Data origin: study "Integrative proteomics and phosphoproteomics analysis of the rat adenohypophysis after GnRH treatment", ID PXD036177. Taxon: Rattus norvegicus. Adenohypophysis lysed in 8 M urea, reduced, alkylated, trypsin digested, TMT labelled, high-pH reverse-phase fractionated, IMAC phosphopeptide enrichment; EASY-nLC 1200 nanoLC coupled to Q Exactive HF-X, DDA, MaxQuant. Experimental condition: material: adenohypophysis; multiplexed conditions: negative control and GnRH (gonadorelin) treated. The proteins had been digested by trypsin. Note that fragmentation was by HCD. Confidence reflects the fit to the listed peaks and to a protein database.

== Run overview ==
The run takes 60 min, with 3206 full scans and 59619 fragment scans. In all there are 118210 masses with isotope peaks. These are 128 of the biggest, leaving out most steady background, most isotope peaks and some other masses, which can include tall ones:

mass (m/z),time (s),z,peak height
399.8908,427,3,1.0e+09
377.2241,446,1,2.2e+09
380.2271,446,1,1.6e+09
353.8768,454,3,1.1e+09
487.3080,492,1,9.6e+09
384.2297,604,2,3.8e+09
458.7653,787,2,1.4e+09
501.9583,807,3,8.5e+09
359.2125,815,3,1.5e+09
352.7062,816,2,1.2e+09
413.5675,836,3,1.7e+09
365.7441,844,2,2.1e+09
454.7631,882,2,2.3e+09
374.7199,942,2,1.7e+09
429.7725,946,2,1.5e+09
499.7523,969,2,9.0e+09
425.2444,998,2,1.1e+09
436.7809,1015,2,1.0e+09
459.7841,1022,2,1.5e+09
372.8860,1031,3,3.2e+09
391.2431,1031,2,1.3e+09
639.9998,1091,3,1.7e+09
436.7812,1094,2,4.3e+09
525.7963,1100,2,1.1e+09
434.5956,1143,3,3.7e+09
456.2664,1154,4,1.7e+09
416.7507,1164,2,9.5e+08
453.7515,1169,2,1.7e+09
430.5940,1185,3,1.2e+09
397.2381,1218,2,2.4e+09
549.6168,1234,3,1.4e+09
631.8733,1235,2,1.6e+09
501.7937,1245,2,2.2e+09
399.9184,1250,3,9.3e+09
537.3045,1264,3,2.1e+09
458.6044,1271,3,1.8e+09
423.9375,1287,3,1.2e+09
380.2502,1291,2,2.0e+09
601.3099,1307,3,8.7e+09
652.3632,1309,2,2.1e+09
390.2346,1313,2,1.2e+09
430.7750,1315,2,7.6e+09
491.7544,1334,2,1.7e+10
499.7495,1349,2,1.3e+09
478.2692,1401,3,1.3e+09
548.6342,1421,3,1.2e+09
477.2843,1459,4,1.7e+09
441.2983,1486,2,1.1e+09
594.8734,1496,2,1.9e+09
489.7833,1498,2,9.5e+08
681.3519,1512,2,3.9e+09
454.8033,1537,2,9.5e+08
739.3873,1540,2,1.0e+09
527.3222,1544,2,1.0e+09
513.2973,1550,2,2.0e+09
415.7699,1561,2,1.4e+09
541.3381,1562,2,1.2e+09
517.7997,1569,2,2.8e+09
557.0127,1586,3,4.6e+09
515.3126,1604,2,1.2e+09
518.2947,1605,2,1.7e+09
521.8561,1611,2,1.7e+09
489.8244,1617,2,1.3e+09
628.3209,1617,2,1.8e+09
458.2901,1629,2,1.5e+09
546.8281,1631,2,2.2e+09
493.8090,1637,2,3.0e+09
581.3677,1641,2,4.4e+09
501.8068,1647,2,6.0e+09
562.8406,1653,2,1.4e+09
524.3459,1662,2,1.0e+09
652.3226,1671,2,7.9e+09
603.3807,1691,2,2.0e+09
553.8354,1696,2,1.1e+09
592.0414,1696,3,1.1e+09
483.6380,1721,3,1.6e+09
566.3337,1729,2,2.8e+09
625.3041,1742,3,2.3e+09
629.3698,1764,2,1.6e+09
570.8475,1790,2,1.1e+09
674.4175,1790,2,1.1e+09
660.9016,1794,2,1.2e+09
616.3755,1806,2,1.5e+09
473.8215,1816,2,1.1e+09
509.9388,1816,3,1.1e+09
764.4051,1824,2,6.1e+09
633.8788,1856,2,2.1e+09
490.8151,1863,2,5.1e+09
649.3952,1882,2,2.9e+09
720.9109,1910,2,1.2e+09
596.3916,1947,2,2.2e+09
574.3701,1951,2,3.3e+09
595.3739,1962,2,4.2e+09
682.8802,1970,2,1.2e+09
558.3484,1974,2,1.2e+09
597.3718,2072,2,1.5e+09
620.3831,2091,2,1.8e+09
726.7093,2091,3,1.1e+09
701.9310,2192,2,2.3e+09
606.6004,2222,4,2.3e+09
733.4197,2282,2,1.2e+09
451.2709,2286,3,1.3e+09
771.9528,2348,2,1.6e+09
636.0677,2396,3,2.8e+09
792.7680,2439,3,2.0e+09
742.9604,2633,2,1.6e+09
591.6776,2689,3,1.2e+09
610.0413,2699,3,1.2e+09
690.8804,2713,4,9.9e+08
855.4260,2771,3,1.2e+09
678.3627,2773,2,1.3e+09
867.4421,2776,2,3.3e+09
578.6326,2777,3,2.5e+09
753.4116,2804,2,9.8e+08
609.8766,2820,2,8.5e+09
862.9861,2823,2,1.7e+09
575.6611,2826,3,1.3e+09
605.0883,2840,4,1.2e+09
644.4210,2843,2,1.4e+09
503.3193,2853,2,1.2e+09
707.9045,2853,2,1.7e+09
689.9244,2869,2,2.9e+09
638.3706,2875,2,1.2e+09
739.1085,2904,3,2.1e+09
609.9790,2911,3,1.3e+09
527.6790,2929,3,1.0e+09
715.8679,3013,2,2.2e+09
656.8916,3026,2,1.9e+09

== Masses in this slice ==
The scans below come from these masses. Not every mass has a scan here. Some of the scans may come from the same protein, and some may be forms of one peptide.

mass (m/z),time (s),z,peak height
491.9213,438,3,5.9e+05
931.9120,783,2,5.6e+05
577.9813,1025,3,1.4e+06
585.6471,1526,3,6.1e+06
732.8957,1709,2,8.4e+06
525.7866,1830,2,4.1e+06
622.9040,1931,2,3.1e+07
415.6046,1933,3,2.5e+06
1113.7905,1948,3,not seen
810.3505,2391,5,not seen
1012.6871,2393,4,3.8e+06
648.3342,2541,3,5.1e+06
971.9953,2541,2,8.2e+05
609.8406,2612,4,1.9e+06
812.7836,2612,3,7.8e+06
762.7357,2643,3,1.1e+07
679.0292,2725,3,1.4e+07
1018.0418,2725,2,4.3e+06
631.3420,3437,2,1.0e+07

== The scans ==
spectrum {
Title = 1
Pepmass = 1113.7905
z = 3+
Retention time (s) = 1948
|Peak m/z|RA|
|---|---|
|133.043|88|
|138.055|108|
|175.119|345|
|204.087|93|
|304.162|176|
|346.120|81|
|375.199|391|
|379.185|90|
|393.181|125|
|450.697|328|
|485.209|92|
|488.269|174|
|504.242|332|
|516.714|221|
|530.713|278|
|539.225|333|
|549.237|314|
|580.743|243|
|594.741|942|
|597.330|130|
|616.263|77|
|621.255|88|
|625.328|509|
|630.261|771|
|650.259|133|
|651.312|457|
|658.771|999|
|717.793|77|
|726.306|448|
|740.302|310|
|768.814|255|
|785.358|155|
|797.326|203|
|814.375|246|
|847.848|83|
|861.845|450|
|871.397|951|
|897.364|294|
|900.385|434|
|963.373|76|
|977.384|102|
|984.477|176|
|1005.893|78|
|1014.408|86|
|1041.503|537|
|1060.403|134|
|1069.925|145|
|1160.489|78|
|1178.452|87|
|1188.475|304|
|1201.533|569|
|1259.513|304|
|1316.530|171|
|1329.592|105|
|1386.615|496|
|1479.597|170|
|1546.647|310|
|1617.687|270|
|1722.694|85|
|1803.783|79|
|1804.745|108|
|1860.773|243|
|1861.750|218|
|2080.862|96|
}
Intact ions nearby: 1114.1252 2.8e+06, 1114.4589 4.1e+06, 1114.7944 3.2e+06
Fragment ions:
133.043  C(cam) immonium
175.119  y1
304.162  y2
346.120  C[Carbamidomethyl]GQ internal
375.199  y3
393.181  b6^2
450.697  b7^2
488.269  b4
504.242  y4
530.713  b8^2
594.741  b9^2
597.330  a5
621.255  b10-H2O^2
625.328  b5
630.261  b10^2
650.259  b11-NH3^2
651.312  y5
658.771  b11^2
740.302  b12^2
768.814  b13^2
785.358  b6
797.326  b14^2
814.375  y6
861.845  b15^2
871.397  y7
897.364  b16^2
900.385  b7
977.384  b17^2
984.477  y8
1005.893  b18^2
1041.503  y9
1069.925  b19^2
1178.452  b21^2
1188.475  b9
1201.533  y10
1259.513  b10
1316.530  b11
1329.592  y11
1386.615  y12
1479.597  b12
1546.647  y13
1617.687  y14
1722.694  b15
1860.773  y17
2080.862  y19
Ranked matches:
* [TMT6plex]-GGSGHC[Carbamidomethyl]DC[Carbamidomethyl]QAGYGGEAC[Carbamidomethyl]GQC[Carbamidomethyl]GLGYFEAER, firm

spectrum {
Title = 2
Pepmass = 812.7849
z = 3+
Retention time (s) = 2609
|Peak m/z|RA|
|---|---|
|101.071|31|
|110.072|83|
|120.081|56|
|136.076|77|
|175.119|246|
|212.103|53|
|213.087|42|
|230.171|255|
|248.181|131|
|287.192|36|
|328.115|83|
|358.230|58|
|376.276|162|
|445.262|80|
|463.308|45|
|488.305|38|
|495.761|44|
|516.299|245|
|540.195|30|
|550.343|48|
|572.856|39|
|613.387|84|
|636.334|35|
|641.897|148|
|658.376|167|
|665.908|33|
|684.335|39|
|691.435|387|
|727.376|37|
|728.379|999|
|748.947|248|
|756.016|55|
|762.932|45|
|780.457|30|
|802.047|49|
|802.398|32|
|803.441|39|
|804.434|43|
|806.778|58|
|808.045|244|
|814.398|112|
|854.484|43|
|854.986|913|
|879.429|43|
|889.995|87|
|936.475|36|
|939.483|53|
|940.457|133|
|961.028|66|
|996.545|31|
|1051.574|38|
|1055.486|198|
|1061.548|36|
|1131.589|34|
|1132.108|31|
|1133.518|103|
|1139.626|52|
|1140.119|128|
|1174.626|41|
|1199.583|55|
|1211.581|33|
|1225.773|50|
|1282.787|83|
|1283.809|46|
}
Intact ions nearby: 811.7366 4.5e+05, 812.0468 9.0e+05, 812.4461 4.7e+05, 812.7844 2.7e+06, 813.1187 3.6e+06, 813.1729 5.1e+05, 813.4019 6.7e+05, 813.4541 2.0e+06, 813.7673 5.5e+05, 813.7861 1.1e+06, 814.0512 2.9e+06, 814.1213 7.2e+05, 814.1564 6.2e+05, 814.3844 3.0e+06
Fragment ions:
175.119  y1
213.087  PD internal
230.171  cleaved tag
287.192  b1
328.115  DPD internal
358.230  b2
445.262  b3
488.305  a4
516.299  b4
540.195  PDPDD internal
613.387  y8^2
641.897  y9^2
658.376  y5
691.435  y10^2
728.379  b6
748.947  y11^2
806.778  precursor-H2O^3
854.986  y13^2
889.995  b14^2
940.457  b8
961.028  y15^2
996.545  y16^2
1055.486  b9
1211.581  b11
1225.773  y8
1282.787  y9
Ranked matches:
* [TMT6plex]-GASAPDPDDVGPLK[TMT6plex]PC[Carbamidomethyl]LLR, firm

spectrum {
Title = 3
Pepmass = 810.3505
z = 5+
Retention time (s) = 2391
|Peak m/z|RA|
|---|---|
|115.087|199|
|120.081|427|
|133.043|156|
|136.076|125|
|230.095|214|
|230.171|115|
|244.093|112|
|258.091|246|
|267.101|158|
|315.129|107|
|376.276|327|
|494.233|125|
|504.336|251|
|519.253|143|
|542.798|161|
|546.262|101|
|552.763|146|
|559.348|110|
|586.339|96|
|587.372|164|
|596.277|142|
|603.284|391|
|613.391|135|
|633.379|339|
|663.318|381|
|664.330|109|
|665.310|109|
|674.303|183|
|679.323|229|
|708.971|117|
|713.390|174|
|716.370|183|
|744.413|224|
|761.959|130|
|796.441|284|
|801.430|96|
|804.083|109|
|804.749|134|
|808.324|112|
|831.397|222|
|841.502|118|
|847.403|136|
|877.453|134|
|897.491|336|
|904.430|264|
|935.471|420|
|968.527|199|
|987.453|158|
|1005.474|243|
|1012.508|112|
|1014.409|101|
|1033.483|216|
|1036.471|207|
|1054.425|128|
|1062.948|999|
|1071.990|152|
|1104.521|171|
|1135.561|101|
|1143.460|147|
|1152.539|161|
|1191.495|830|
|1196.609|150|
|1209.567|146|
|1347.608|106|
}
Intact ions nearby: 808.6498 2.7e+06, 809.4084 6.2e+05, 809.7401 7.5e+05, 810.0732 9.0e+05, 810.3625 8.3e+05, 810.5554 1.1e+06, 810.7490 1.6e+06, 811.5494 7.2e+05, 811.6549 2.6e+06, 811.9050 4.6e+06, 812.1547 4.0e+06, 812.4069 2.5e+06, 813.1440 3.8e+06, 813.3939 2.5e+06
Fragment ions:
120.081  F immonium
133.043  C(cam) immonium
136.076  Y immonium
230.171  cleaved tag
244.093  GEG internal
519.253  y5
663.318  b3
708.971  y20^3
808.324  y7
847.403  b5
904.430  b6
987.453  b7-H2O
1005.474  b7
1014.409  y19^2
1054.425  y20-NH3^2
1062.948  y20^2
1152.539  b8
1191.495  y22^2
1209.567  b9
Ranked matches:
* [TMT6plex]-LC[Carbamidomethyl]C[Carbamidomethyl]PSGTFGPSC[Carbamidomethyl]LPC[Carbamidomethyl]PGGTERPC[Carbamidomethyl]GGYGQC[Carbamidomethyl]EGEGTR, good
Probably mixed in: [TMT6plex]-ENLSAC[Carbamidomethyl]EAQDLATYEQK[TMT6plex] (3+, m/z 810.08): y1 376.276, y2 504.336, b3 586.339, y3 633.379, b5 744.413, y4 796.441, y5 897.491, y6 968.527, b7 1033.483, b8 1104.521, b10 1347.608

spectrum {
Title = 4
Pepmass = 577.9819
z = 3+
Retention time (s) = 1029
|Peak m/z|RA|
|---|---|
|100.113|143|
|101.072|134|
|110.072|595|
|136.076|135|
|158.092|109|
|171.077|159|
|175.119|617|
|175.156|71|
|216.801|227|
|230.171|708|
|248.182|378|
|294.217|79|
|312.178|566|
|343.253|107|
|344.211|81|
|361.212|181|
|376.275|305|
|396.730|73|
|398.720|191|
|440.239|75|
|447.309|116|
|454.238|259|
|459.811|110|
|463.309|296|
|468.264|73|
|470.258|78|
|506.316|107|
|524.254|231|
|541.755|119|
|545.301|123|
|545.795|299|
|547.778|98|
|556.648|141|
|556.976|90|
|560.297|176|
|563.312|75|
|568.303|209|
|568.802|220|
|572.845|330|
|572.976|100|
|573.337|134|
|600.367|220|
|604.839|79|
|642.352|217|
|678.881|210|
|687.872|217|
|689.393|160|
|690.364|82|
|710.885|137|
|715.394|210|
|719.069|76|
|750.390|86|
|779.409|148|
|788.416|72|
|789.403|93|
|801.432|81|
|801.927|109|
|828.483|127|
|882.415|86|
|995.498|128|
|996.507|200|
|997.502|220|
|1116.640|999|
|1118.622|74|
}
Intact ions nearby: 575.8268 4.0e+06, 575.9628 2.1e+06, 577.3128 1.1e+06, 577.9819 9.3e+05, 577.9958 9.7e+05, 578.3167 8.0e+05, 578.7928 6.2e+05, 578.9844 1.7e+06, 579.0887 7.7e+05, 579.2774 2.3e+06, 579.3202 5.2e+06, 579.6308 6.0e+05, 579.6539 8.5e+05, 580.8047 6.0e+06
Fragment ions:
110.072  H immonium
136.076  Y immonium
158.092  y1-NH3
175.119  y1
230.171  cleaved tag
294.217  b1^2
312.178  y2
524.254  y4
556.648  precursor-CH4SO^3
604.839  b6^2
710.885  b8^2
779.409  b9^2
Ranked matches:
* [TMT6plex]-K[TMT6plex]PYVM[Oxidation]DPDHR, good

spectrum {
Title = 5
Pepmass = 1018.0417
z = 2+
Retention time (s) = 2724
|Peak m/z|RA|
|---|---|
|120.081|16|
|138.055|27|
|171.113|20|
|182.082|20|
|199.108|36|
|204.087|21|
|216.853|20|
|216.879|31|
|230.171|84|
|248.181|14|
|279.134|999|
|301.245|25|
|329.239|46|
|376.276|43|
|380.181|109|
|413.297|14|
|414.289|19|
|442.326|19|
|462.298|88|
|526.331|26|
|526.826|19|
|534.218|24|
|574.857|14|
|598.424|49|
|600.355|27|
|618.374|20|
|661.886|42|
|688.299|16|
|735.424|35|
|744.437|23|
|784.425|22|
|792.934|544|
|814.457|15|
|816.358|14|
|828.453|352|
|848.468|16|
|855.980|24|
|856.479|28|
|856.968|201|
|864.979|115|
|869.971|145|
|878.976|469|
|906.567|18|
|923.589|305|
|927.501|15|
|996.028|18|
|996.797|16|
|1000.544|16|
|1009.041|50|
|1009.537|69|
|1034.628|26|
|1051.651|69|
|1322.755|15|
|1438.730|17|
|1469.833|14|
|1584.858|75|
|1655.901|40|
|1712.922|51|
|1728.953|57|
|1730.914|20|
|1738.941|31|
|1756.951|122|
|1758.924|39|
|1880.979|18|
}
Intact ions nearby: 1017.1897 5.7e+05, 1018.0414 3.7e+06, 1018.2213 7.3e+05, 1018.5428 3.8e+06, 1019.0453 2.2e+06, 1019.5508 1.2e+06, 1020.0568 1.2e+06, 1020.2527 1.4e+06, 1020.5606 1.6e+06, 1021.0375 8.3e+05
Fragment ions:
120.081  F immonium
171.113  TP-CO internal
182.082  y1
199.108  TP internal
230.171  cleaved tag
279.134  y2
301.245  a1
329.239  b1
380.181  y3
442.326  b2
534.218  PSSFD internal
574.857  b8^2
598.424  b3
618.374  b9^2
661.886  b10^2
735.424  b11^2
784.425  b12-NH3^2
792.934  b12^2
828.453  b13^2
869.971  b14-H2O^2
878.976  b14^2
906.567  b6-NH3
923.589  b6
927.501  b15^2
1009.041  precursor-H2O^2
1009.537  precursor-NH3^2
1034.628  b7-NH3
1051.651  b7
1322.755  b10
1469.833  b11
1584.858  b12
1655.901  b13
1728.953  a14
1738.941  b14-H2O
1756.951  b14
Ranked matches:
* [TMT6plex]-VIRPLDQPSSFDATPY, firm

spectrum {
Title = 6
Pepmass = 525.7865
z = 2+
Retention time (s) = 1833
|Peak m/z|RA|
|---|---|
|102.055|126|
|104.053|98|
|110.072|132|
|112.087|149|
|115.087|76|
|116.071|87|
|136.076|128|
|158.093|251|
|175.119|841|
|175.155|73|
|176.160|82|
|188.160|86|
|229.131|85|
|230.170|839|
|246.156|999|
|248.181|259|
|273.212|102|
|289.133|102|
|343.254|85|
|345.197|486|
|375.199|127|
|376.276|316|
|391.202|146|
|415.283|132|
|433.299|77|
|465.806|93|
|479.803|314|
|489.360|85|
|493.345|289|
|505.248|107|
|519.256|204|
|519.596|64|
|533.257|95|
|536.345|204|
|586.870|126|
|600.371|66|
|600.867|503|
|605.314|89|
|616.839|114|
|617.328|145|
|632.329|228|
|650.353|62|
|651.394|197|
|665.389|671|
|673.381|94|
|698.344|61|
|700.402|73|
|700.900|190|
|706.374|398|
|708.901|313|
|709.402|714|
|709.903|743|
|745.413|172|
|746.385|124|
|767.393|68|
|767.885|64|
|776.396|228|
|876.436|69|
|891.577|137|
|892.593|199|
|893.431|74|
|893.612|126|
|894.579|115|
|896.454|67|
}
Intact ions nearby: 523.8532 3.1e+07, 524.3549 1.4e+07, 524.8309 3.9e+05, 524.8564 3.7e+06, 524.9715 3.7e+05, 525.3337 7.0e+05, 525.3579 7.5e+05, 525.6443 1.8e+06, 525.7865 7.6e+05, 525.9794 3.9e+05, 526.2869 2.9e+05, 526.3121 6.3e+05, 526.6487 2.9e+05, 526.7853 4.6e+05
Fragment ions:
104.053  M immonium
112.087  R-NH3 immonium
158.093  y1-NH3
175.119  y1
230.170  cleaved tag
289.133  y2-NH3
345.197  b1
533.257  b3
632.329  b4
706.374  y6
745.413  b5
Ranked matches:
* [TMT6plex]-N[Deamidated]GMVIMR, firm

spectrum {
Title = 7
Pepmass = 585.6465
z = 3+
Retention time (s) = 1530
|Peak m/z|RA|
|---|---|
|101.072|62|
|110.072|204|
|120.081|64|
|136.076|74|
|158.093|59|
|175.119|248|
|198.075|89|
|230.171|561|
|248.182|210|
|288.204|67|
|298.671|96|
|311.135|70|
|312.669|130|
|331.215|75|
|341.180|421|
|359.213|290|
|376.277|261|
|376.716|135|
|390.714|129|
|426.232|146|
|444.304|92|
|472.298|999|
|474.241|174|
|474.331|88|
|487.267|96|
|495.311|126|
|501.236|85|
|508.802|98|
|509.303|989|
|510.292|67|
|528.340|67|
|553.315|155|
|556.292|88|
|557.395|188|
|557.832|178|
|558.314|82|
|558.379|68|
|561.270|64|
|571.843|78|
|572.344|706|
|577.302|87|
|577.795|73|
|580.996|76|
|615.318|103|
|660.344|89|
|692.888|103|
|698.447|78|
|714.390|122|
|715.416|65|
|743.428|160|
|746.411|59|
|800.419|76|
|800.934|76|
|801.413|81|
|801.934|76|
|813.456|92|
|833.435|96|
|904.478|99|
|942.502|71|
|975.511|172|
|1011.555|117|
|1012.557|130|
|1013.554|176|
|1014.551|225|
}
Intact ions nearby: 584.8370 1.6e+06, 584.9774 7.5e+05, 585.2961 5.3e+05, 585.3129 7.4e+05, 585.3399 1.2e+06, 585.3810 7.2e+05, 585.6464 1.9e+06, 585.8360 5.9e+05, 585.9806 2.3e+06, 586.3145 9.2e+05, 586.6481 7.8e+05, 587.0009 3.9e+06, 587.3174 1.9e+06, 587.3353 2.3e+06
Fragment ions:
101.072  Q immonium
110.072  H immonium
158.093  y1-NH3
175.119  y1
230.171  cleaved tag
288.204  y2
312.669  b3^2
331.215  a1
341.180  b4^2
359.213  b1
390.714  b5^2
426.232  b6^2
487.267  b2
746.411  y6
833.435  y7
904.478  y8
975.511  y9
Ranked matches:
* [TMT6plex]-EQHGVAASSLEELR, firm

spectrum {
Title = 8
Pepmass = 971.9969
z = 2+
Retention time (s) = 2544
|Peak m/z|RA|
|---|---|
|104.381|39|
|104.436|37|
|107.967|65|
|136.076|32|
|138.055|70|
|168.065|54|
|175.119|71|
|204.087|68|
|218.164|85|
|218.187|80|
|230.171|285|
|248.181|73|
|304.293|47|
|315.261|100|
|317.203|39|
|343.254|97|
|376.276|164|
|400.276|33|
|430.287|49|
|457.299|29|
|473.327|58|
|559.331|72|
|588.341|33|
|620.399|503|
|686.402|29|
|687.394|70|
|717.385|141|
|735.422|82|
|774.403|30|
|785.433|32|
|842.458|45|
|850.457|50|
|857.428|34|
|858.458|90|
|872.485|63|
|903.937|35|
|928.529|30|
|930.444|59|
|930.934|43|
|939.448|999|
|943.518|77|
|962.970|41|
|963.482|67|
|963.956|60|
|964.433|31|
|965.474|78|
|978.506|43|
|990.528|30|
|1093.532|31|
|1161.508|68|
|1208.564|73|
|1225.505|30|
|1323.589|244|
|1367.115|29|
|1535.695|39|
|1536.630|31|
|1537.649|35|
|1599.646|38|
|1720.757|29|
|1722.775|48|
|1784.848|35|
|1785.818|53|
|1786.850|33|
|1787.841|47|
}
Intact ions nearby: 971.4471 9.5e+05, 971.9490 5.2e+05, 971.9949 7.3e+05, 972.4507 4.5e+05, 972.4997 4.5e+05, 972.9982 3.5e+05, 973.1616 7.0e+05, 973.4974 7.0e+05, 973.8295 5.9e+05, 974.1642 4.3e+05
Fragment ions:
136.076  Y immonium
230.171  cleaved tag
317.203  b1
376.276  y1
430.287  b2
559.331  b3
620.399  y3
687.394  b4
735.422  y4
850.457  b5
963.482  precursor-NH3^2
965.474  b6
978.506  y6
1093.532  b7
1208.564  b8
1323.589  b9
Ranked matches:
* [TMT6plex]-SLEQYDQDDPFK[TMT6plex], firm

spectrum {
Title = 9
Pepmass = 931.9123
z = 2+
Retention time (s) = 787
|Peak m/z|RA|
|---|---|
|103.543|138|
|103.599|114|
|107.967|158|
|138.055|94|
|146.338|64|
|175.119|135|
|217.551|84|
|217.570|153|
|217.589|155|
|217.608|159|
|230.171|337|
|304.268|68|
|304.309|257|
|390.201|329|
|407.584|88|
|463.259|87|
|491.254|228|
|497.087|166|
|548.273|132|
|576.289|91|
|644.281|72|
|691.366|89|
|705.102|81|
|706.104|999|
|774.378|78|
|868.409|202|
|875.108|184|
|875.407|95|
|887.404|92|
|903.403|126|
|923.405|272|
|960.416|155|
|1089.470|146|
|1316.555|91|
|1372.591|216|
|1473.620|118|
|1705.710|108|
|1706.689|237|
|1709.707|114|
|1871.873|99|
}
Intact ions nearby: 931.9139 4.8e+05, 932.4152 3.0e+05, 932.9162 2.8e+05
Fragment ions:
175.119  y1
230.171  cleaved tag
390.201  b1
463.259  a2
491.254  b2
548.273  b3
576.289  y4
644.281  b9^2
774.378  b5
903.403  b6
923.405  precursor-NH3^2
960.416  y7
1089.470  y8
1372.591  y11
1473.620  y12
Ranked matches:
* [TMT6plex]-C[Carbamidomethyl]TGPEESHC[Carbamidomethyl]LQC[Carbamidomethyl]R, firm

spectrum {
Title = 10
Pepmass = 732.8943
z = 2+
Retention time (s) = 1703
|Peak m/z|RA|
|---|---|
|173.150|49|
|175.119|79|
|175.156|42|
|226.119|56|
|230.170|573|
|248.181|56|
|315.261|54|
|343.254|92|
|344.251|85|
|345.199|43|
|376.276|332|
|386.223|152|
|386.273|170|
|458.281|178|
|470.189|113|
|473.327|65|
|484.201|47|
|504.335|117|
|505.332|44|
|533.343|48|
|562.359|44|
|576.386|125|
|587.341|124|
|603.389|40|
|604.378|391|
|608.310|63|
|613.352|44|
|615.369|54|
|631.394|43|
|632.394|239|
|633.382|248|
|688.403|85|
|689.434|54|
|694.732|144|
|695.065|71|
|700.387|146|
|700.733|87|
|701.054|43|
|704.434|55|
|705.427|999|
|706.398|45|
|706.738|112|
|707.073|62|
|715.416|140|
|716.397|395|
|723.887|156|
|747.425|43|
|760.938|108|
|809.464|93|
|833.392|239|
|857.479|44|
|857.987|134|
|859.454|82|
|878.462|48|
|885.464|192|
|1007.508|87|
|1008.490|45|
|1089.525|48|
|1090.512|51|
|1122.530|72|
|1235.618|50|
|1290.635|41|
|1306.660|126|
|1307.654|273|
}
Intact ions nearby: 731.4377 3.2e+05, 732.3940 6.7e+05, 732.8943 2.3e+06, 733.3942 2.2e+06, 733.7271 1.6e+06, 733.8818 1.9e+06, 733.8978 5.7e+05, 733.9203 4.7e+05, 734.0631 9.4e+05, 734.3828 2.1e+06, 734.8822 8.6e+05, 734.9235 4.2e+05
Fragment ions:
230.170  cleaved tag
315.261  a1
343.254  b1
376.276  y1
458.281  b2
504.335  y2
615.369  y3-NH3
632.394  y3
723.887  precursor-H2O^2
747.425  y4
833.392  b5
878.462  y5
1007.508  y6
1122.530  y7
Ranked matches:
* [TMT6plex]-LDEMDQQK[TMT6plex], firm

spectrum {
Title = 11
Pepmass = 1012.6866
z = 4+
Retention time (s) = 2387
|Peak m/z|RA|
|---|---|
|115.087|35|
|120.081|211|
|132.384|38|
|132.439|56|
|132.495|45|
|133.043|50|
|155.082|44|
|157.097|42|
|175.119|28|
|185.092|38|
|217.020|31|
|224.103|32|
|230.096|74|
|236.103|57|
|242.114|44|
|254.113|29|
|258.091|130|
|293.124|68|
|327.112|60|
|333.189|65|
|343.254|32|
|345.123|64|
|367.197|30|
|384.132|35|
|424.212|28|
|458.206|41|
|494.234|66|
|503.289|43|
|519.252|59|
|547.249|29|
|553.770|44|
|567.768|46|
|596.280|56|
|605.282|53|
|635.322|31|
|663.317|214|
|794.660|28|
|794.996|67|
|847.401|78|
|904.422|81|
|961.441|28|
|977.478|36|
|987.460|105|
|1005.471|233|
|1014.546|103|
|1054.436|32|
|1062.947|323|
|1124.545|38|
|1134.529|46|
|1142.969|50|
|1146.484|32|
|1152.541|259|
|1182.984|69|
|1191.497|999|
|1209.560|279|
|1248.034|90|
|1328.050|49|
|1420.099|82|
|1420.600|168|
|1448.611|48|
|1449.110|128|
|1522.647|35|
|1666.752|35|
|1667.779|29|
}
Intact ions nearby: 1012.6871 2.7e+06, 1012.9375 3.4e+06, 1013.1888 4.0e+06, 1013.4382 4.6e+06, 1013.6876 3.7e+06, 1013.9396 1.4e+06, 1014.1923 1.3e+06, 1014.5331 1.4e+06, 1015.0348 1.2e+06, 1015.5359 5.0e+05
The same neutral mass as scan 3, at another charge and at about the same time. The peaks in common include that scan's b5, b6, b7, b8, b9, y5, y20^2 and y22^2.
Fragment ions:
120.081  F immonium
133.043  C(cam) immonium
155.082  GP internal
157.097  PS-CO internal
175.119  y1
185.092  PS internal
224.103  PSG-H2O internal
230.096  C[Carbamidomethyl]P-CO internal
242.114  PSG internal
258.091  C[Carbamidomethyl]P internal
327.112  C[Carbamidomethyl]PS-H2O internal
333.189  y3
343.254  b1
345.123  C[Carbamidomethyl]PS internal
458.206  PSC[Carbamidomethyl]L internal
503.289  b2
519.252  y5
547.249  PSGTFG internal
635.322  a3
663.317  b3
794.660  y22^3
794.996  y22^3+i
847.401  b5
904.422  b6
977.478  a7
987.460  b7-H2O
1005.471  b7
1054.436  y20-NH3^2
1062.947  y20^2
1124.545  a8
1134.529  b8-H2O
1142.969  y21^2
1152.541  b8
1182.984  y22-NH3^2
1191.497  y22^2
1209.560  b9
1248.034  y23^2
1328.050  y24^2
1420.099  y26^2
1420.600  y26^2+i
1448.611  y27^2
1449.110  y27^2+i
1666.752  b13
Ranked matches:
* [TMT6plex]-LC[Carbamidomethyl]C[Carbamidomethyl]PSGTFGPSC[Carbamidomethyl]LPC[Carbamidomethyl]PGGTERPC[Carbamidomethyl]GGYGQC[Carbamidomethyl]EGEGTR, good

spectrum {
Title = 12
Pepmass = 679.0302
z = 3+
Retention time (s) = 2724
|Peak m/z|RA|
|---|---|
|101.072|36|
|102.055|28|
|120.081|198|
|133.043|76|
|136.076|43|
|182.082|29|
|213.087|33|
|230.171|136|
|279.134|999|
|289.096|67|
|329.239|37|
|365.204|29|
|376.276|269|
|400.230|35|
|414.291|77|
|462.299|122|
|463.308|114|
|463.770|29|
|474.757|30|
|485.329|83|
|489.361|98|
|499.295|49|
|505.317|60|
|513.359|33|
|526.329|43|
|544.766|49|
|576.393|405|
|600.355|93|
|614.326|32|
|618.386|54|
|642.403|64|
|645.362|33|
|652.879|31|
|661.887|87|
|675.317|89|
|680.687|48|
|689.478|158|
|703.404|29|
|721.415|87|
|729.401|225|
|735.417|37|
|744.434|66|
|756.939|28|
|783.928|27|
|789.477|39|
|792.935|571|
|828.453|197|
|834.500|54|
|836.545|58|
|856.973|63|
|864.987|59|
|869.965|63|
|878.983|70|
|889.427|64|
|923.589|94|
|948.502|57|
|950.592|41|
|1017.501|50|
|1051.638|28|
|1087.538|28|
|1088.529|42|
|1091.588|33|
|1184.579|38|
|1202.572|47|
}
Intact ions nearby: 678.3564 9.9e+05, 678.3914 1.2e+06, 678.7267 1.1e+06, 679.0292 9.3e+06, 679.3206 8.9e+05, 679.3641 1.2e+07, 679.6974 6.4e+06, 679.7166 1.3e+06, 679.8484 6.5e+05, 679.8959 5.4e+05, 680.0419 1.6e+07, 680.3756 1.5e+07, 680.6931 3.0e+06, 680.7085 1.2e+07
Same neutral mass as scan 5, in a different charge state and at about the same time. Shared peaks include that scan's b6, b10^2, b11^2, b12^2, b13^2, b14^2, y1 and y2.
Fragment ions:
101.072  Q immonium
120.081  F immonium
136.076  Y immonium
182.082  y1
230.171  cleaved tag
279.134  y2
329.239  b1
462.299  b6^2
526.329  b7^2
652.879  b10-H2O^2
661.887  b10^2
735.417  b11^2
783.928  b12-H2O^2
792.935  b12^2
828.453  b13^2
869.965  b14-H2O^2
878.983  b14^2
923.589  b6
Ranked matches:
* [TMT6plex]-VIRPLDQPSSFDATPY, firm

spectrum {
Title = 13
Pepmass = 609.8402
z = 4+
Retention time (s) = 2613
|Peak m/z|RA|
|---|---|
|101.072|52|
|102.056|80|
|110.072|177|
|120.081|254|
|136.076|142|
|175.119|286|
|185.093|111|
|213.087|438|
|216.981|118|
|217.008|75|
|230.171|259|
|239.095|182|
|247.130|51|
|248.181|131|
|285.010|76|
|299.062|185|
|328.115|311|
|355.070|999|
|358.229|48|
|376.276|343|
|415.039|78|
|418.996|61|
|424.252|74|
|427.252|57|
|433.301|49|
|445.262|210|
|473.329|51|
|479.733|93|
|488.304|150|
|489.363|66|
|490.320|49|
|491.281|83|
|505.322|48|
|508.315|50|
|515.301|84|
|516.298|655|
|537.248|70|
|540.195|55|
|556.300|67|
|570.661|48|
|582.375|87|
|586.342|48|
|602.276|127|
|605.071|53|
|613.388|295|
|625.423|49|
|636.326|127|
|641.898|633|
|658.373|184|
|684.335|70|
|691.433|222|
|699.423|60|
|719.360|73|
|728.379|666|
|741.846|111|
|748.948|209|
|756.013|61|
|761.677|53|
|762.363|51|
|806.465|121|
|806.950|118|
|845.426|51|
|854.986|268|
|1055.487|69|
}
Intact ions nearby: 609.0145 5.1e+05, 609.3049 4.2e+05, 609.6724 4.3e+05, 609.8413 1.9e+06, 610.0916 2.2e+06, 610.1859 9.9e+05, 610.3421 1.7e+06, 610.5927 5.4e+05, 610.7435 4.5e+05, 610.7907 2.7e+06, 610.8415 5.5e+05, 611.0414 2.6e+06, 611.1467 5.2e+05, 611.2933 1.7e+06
Same neutral mass as scan 2, at another charge and at about the same time. The peaks in common include scan 2's b9, y1, y5, y8^2, y9^2, y10^2, y11^2 and y13^2.
Fragment ions:
175.119  y1
230.171  cleaved tag
328.115  DPD internal
358.229  b2
427.252  b3-H2O
445.262  b3
488.304  a4
508.315  y6^2
516.298  b4
540.195  PDPDD internal
613.388  y8^2
625.423  GPLK[TMT6plex] internal
641.898  y9^2
658.373  y5
691.433  y10^2
728.379  b6
748.948  y11^2
806.465  y12^2
854.986  y13^2
1055.487  b9
Ranked matches:
* [TMT6plex]-GASAPDPDDVGPLK[TMT6plex]PC[Carbamidomethyl]LLR, firm

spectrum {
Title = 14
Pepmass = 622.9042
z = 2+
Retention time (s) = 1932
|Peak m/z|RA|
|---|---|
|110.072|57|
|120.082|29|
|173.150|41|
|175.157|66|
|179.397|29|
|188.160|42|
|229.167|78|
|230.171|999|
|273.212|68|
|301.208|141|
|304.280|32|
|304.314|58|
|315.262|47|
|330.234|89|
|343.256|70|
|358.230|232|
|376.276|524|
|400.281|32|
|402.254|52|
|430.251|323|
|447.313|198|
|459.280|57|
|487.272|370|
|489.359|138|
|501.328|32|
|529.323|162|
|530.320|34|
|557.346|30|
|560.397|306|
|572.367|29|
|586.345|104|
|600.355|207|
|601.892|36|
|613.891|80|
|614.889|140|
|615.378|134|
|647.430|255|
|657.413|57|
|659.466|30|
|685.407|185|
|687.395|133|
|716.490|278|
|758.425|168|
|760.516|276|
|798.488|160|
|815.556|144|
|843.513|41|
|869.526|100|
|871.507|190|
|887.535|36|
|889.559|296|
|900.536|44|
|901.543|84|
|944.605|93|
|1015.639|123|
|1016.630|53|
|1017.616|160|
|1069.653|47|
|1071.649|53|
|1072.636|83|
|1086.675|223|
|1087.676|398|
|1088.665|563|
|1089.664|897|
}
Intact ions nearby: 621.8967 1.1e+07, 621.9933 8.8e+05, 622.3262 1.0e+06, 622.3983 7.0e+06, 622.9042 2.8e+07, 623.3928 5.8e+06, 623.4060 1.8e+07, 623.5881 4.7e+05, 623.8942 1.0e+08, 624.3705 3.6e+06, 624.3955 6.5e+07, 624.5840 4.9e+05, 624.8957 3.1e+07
Fragment ions:
230.171  cleaved tag
273.212  a1
301.208  b1
330.234  y4^2
376.276  y1
402.254  a2
430.251  b2
447.313  y2
501.328  a3
529.323  b3
560.397  y3
586.345  b4
613.891  precursor-H2O^2
657.413  a5
659.466  y4
685.407  b5
716.490  y5
798.488  b6
815.556  y6
869.526  b7
944.605  y7
Ranked matches:
* [TMT6plex]-AEVGVIAK[TMT6plex], firm

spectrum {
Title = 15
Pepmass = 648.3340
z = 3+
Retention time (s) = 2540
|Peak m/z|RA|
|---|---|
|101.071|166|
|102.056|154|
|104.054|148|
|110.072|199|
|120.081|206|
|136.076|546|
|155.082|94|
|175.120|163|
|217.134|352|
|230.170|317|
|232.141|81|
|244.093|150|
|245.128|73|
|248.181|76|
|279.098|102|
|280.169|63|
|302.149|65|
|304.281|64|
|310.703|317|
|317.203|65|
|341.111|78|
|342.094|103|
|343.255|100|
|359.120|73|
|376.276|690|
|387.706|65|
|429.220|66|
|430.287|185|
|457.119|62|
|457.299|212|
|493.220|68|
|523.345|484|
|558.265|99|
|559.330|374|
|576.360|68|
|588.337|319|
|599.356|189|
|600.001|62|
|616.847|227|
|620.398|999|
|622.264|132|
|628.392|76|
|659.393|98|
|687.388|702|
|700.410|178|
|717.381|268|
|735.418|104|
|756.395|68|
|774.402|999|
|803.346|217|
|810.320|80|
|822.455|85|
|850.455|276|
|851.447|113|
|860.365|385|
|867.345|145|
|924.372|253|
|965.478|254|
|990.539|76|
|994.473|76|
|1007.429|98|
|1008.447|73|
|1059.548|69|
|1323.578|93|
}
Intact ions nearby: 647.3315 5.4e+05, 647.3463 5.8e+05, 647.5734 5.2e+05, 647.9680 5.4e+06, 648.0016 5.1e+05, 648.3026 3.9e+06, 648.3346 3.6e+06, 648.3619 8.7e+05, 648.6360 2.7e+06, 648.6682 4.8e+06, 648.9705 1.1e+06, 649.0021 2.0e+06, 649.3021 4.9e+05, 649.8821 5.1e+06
The same neutral mass as scan 8, at another charge and at about the same time. The peaks in common include that scan's b2, b3, b4, b5, b6, y1, y3 and y4.
Fragment ions:
101.071  Q immonium
102.056  E immonium
120.081  F immonium
136.076  Y immonium
217.134  PF-CO internal
230.170  cleaved tag
244.093  DQ internal
245.128  PF internal
279.098  YD internal
310.703  y3^2
317.203  b1
359.120  DQD internal
376.276  y1
430.287  b2
523.345  y2
559.330  b3
620.398  y3
659.393  a4
687.388  b4
735.418  y4
822.455  a5
850.455  b5
965.478  b6
Ranked matches:
* [TMT6plex]-SLEQYDQDDPFK[TMT6plex], firm

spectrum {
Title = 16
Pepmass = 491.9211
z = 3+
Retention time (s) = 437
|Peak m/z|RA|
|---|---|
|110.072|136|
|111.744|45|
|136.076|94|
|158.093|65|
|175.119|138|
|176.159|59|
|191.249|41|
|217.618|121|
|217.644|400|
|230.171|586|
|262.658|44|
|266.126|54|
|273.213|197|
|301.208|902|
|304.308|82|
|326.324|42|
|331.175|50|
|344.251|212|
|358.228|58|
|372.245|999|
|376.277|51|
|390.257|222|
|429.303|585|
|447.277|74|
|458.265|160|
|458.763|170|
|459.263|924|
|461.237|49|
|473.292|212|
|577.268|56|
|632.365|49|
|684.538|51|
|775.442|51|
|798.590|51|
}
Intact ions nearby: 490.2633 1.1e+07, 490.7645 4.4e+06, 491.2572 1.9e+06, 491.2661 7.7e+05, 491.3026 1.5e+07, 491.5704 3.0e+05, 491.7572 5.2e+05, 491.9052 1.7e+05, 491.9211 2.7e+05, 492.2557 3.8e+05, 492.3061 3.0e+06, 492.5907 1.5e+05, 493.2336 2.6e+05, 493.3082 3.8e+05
Fragment ions: none
Ranked matches: none found

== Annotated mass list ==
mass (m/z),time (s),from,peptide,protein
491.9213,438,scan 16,no label,-
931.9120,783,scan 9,[TMT6plex]-C[Carbamidomethyl]TGPEESHC[Carbamidomethyl]LQC[Carbamidomethyl]R,Creld1
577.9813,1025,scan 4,[TMT6plex]-K[TMT6plex]PYVM[Oxidation]DPDHR,Ap3b2
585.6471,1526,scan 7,[TMT6plex]-EQHGVAASSLEELR,Dffa
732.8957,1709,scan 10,[TMT6plex]-LDEMDQQK[TMT6plex],Eps15l1
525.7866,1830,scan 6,[TMT6plex]-N[Deamidated]GMVIMR,Mtmr9
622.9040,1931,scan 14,[TMT6plex]-AEVGVIAK[TMT6plex],Ap3b2
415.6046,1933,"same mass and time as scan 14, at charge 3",[TMT6plex]-AEVGVIAK[TMT6plex],Ap3b2
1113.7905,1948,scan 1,[TMT6plex]-GGSGHC[Carbamidomethyl]DC[Carbamidomethyl]QAGYGGEAC[Carbamidomethyl]GQC[Carbamidomethyl]GLGYFEAER,Creld1
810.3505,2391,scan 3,[TMT6plex]-LC[Carbamidomethyl]C[Carbamidomethyl]PSGTFGPSC[Carbamidomethyl]LPC[Carbamidomethyl]PGGTERPC[Carbamidomethyl]GGYGQC[Carbamidomethyl]EGEGTR,Creld1
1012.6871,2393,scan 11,[TMT6plex]-LC[Carbamidomethyl]C[Carbamidomethyl]PSGTFGPSC[Carbamidomethyl]LPC[Carbamidomethyl]PGGTERPC[Carbamidomethyl]GGYGQC[Carbamidomethyl]EGEGTR,Creld1
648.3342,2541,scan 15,[TMT6plex]-SLEQYDQDDPFK[TMT6plex],Eps15l1
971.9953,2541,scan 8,[TMT6plex]-SLEQYDQDDPFK[TMT6plex],Eps15l1
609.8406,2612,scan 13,[TMT6plex]-GASAPDPDDVGPLK[TMT6plex]PC[Carbamidomethyl]LLR,Dffa
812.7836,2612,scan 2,[TMT6plex]-GASAPDPDDVGPLK[TMT6plex]PC[Carbamidomethyl]LLR,Dffa
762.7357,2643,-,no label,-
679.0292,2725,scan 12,[TMT6plex]-VIRPLDQPSSFDATPY,Cand1
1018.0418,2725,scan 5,[TMT6plex]-VIRPLDQPSSFDATPY,Cand1
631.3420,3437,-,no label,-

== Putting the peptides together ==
- Scans 1, 3, 9 and 11: 3 peptides of Protein disulfide isomerase Creld1 (Creld1, Q4V7F2). These scans cover residues 141-204 and 221-233 of its 420 residues.
- Scans 2, 7 and 13: 2 peptides of DNA fragmentation factor subunit alpha (Dffa, A0ABK0LL66). These scans cover residues 6-24 and 30-43 of its 331 residues.
- Scans 4 and 14: 2 peptides of AP-3 complex subunit beta (Ap3b2, A0ABK0LE23). These scans cover residues 337-346 and 378-385 of its 1125 residues.
- Scans 8, 10 and 15: 2 peptides of Epidermal growth factor receptor pathway substrate 15-like 1 (Eps15l1, A0A0G2QC53). These scans cover residues 449-456 and 560-571 of its 878 residues.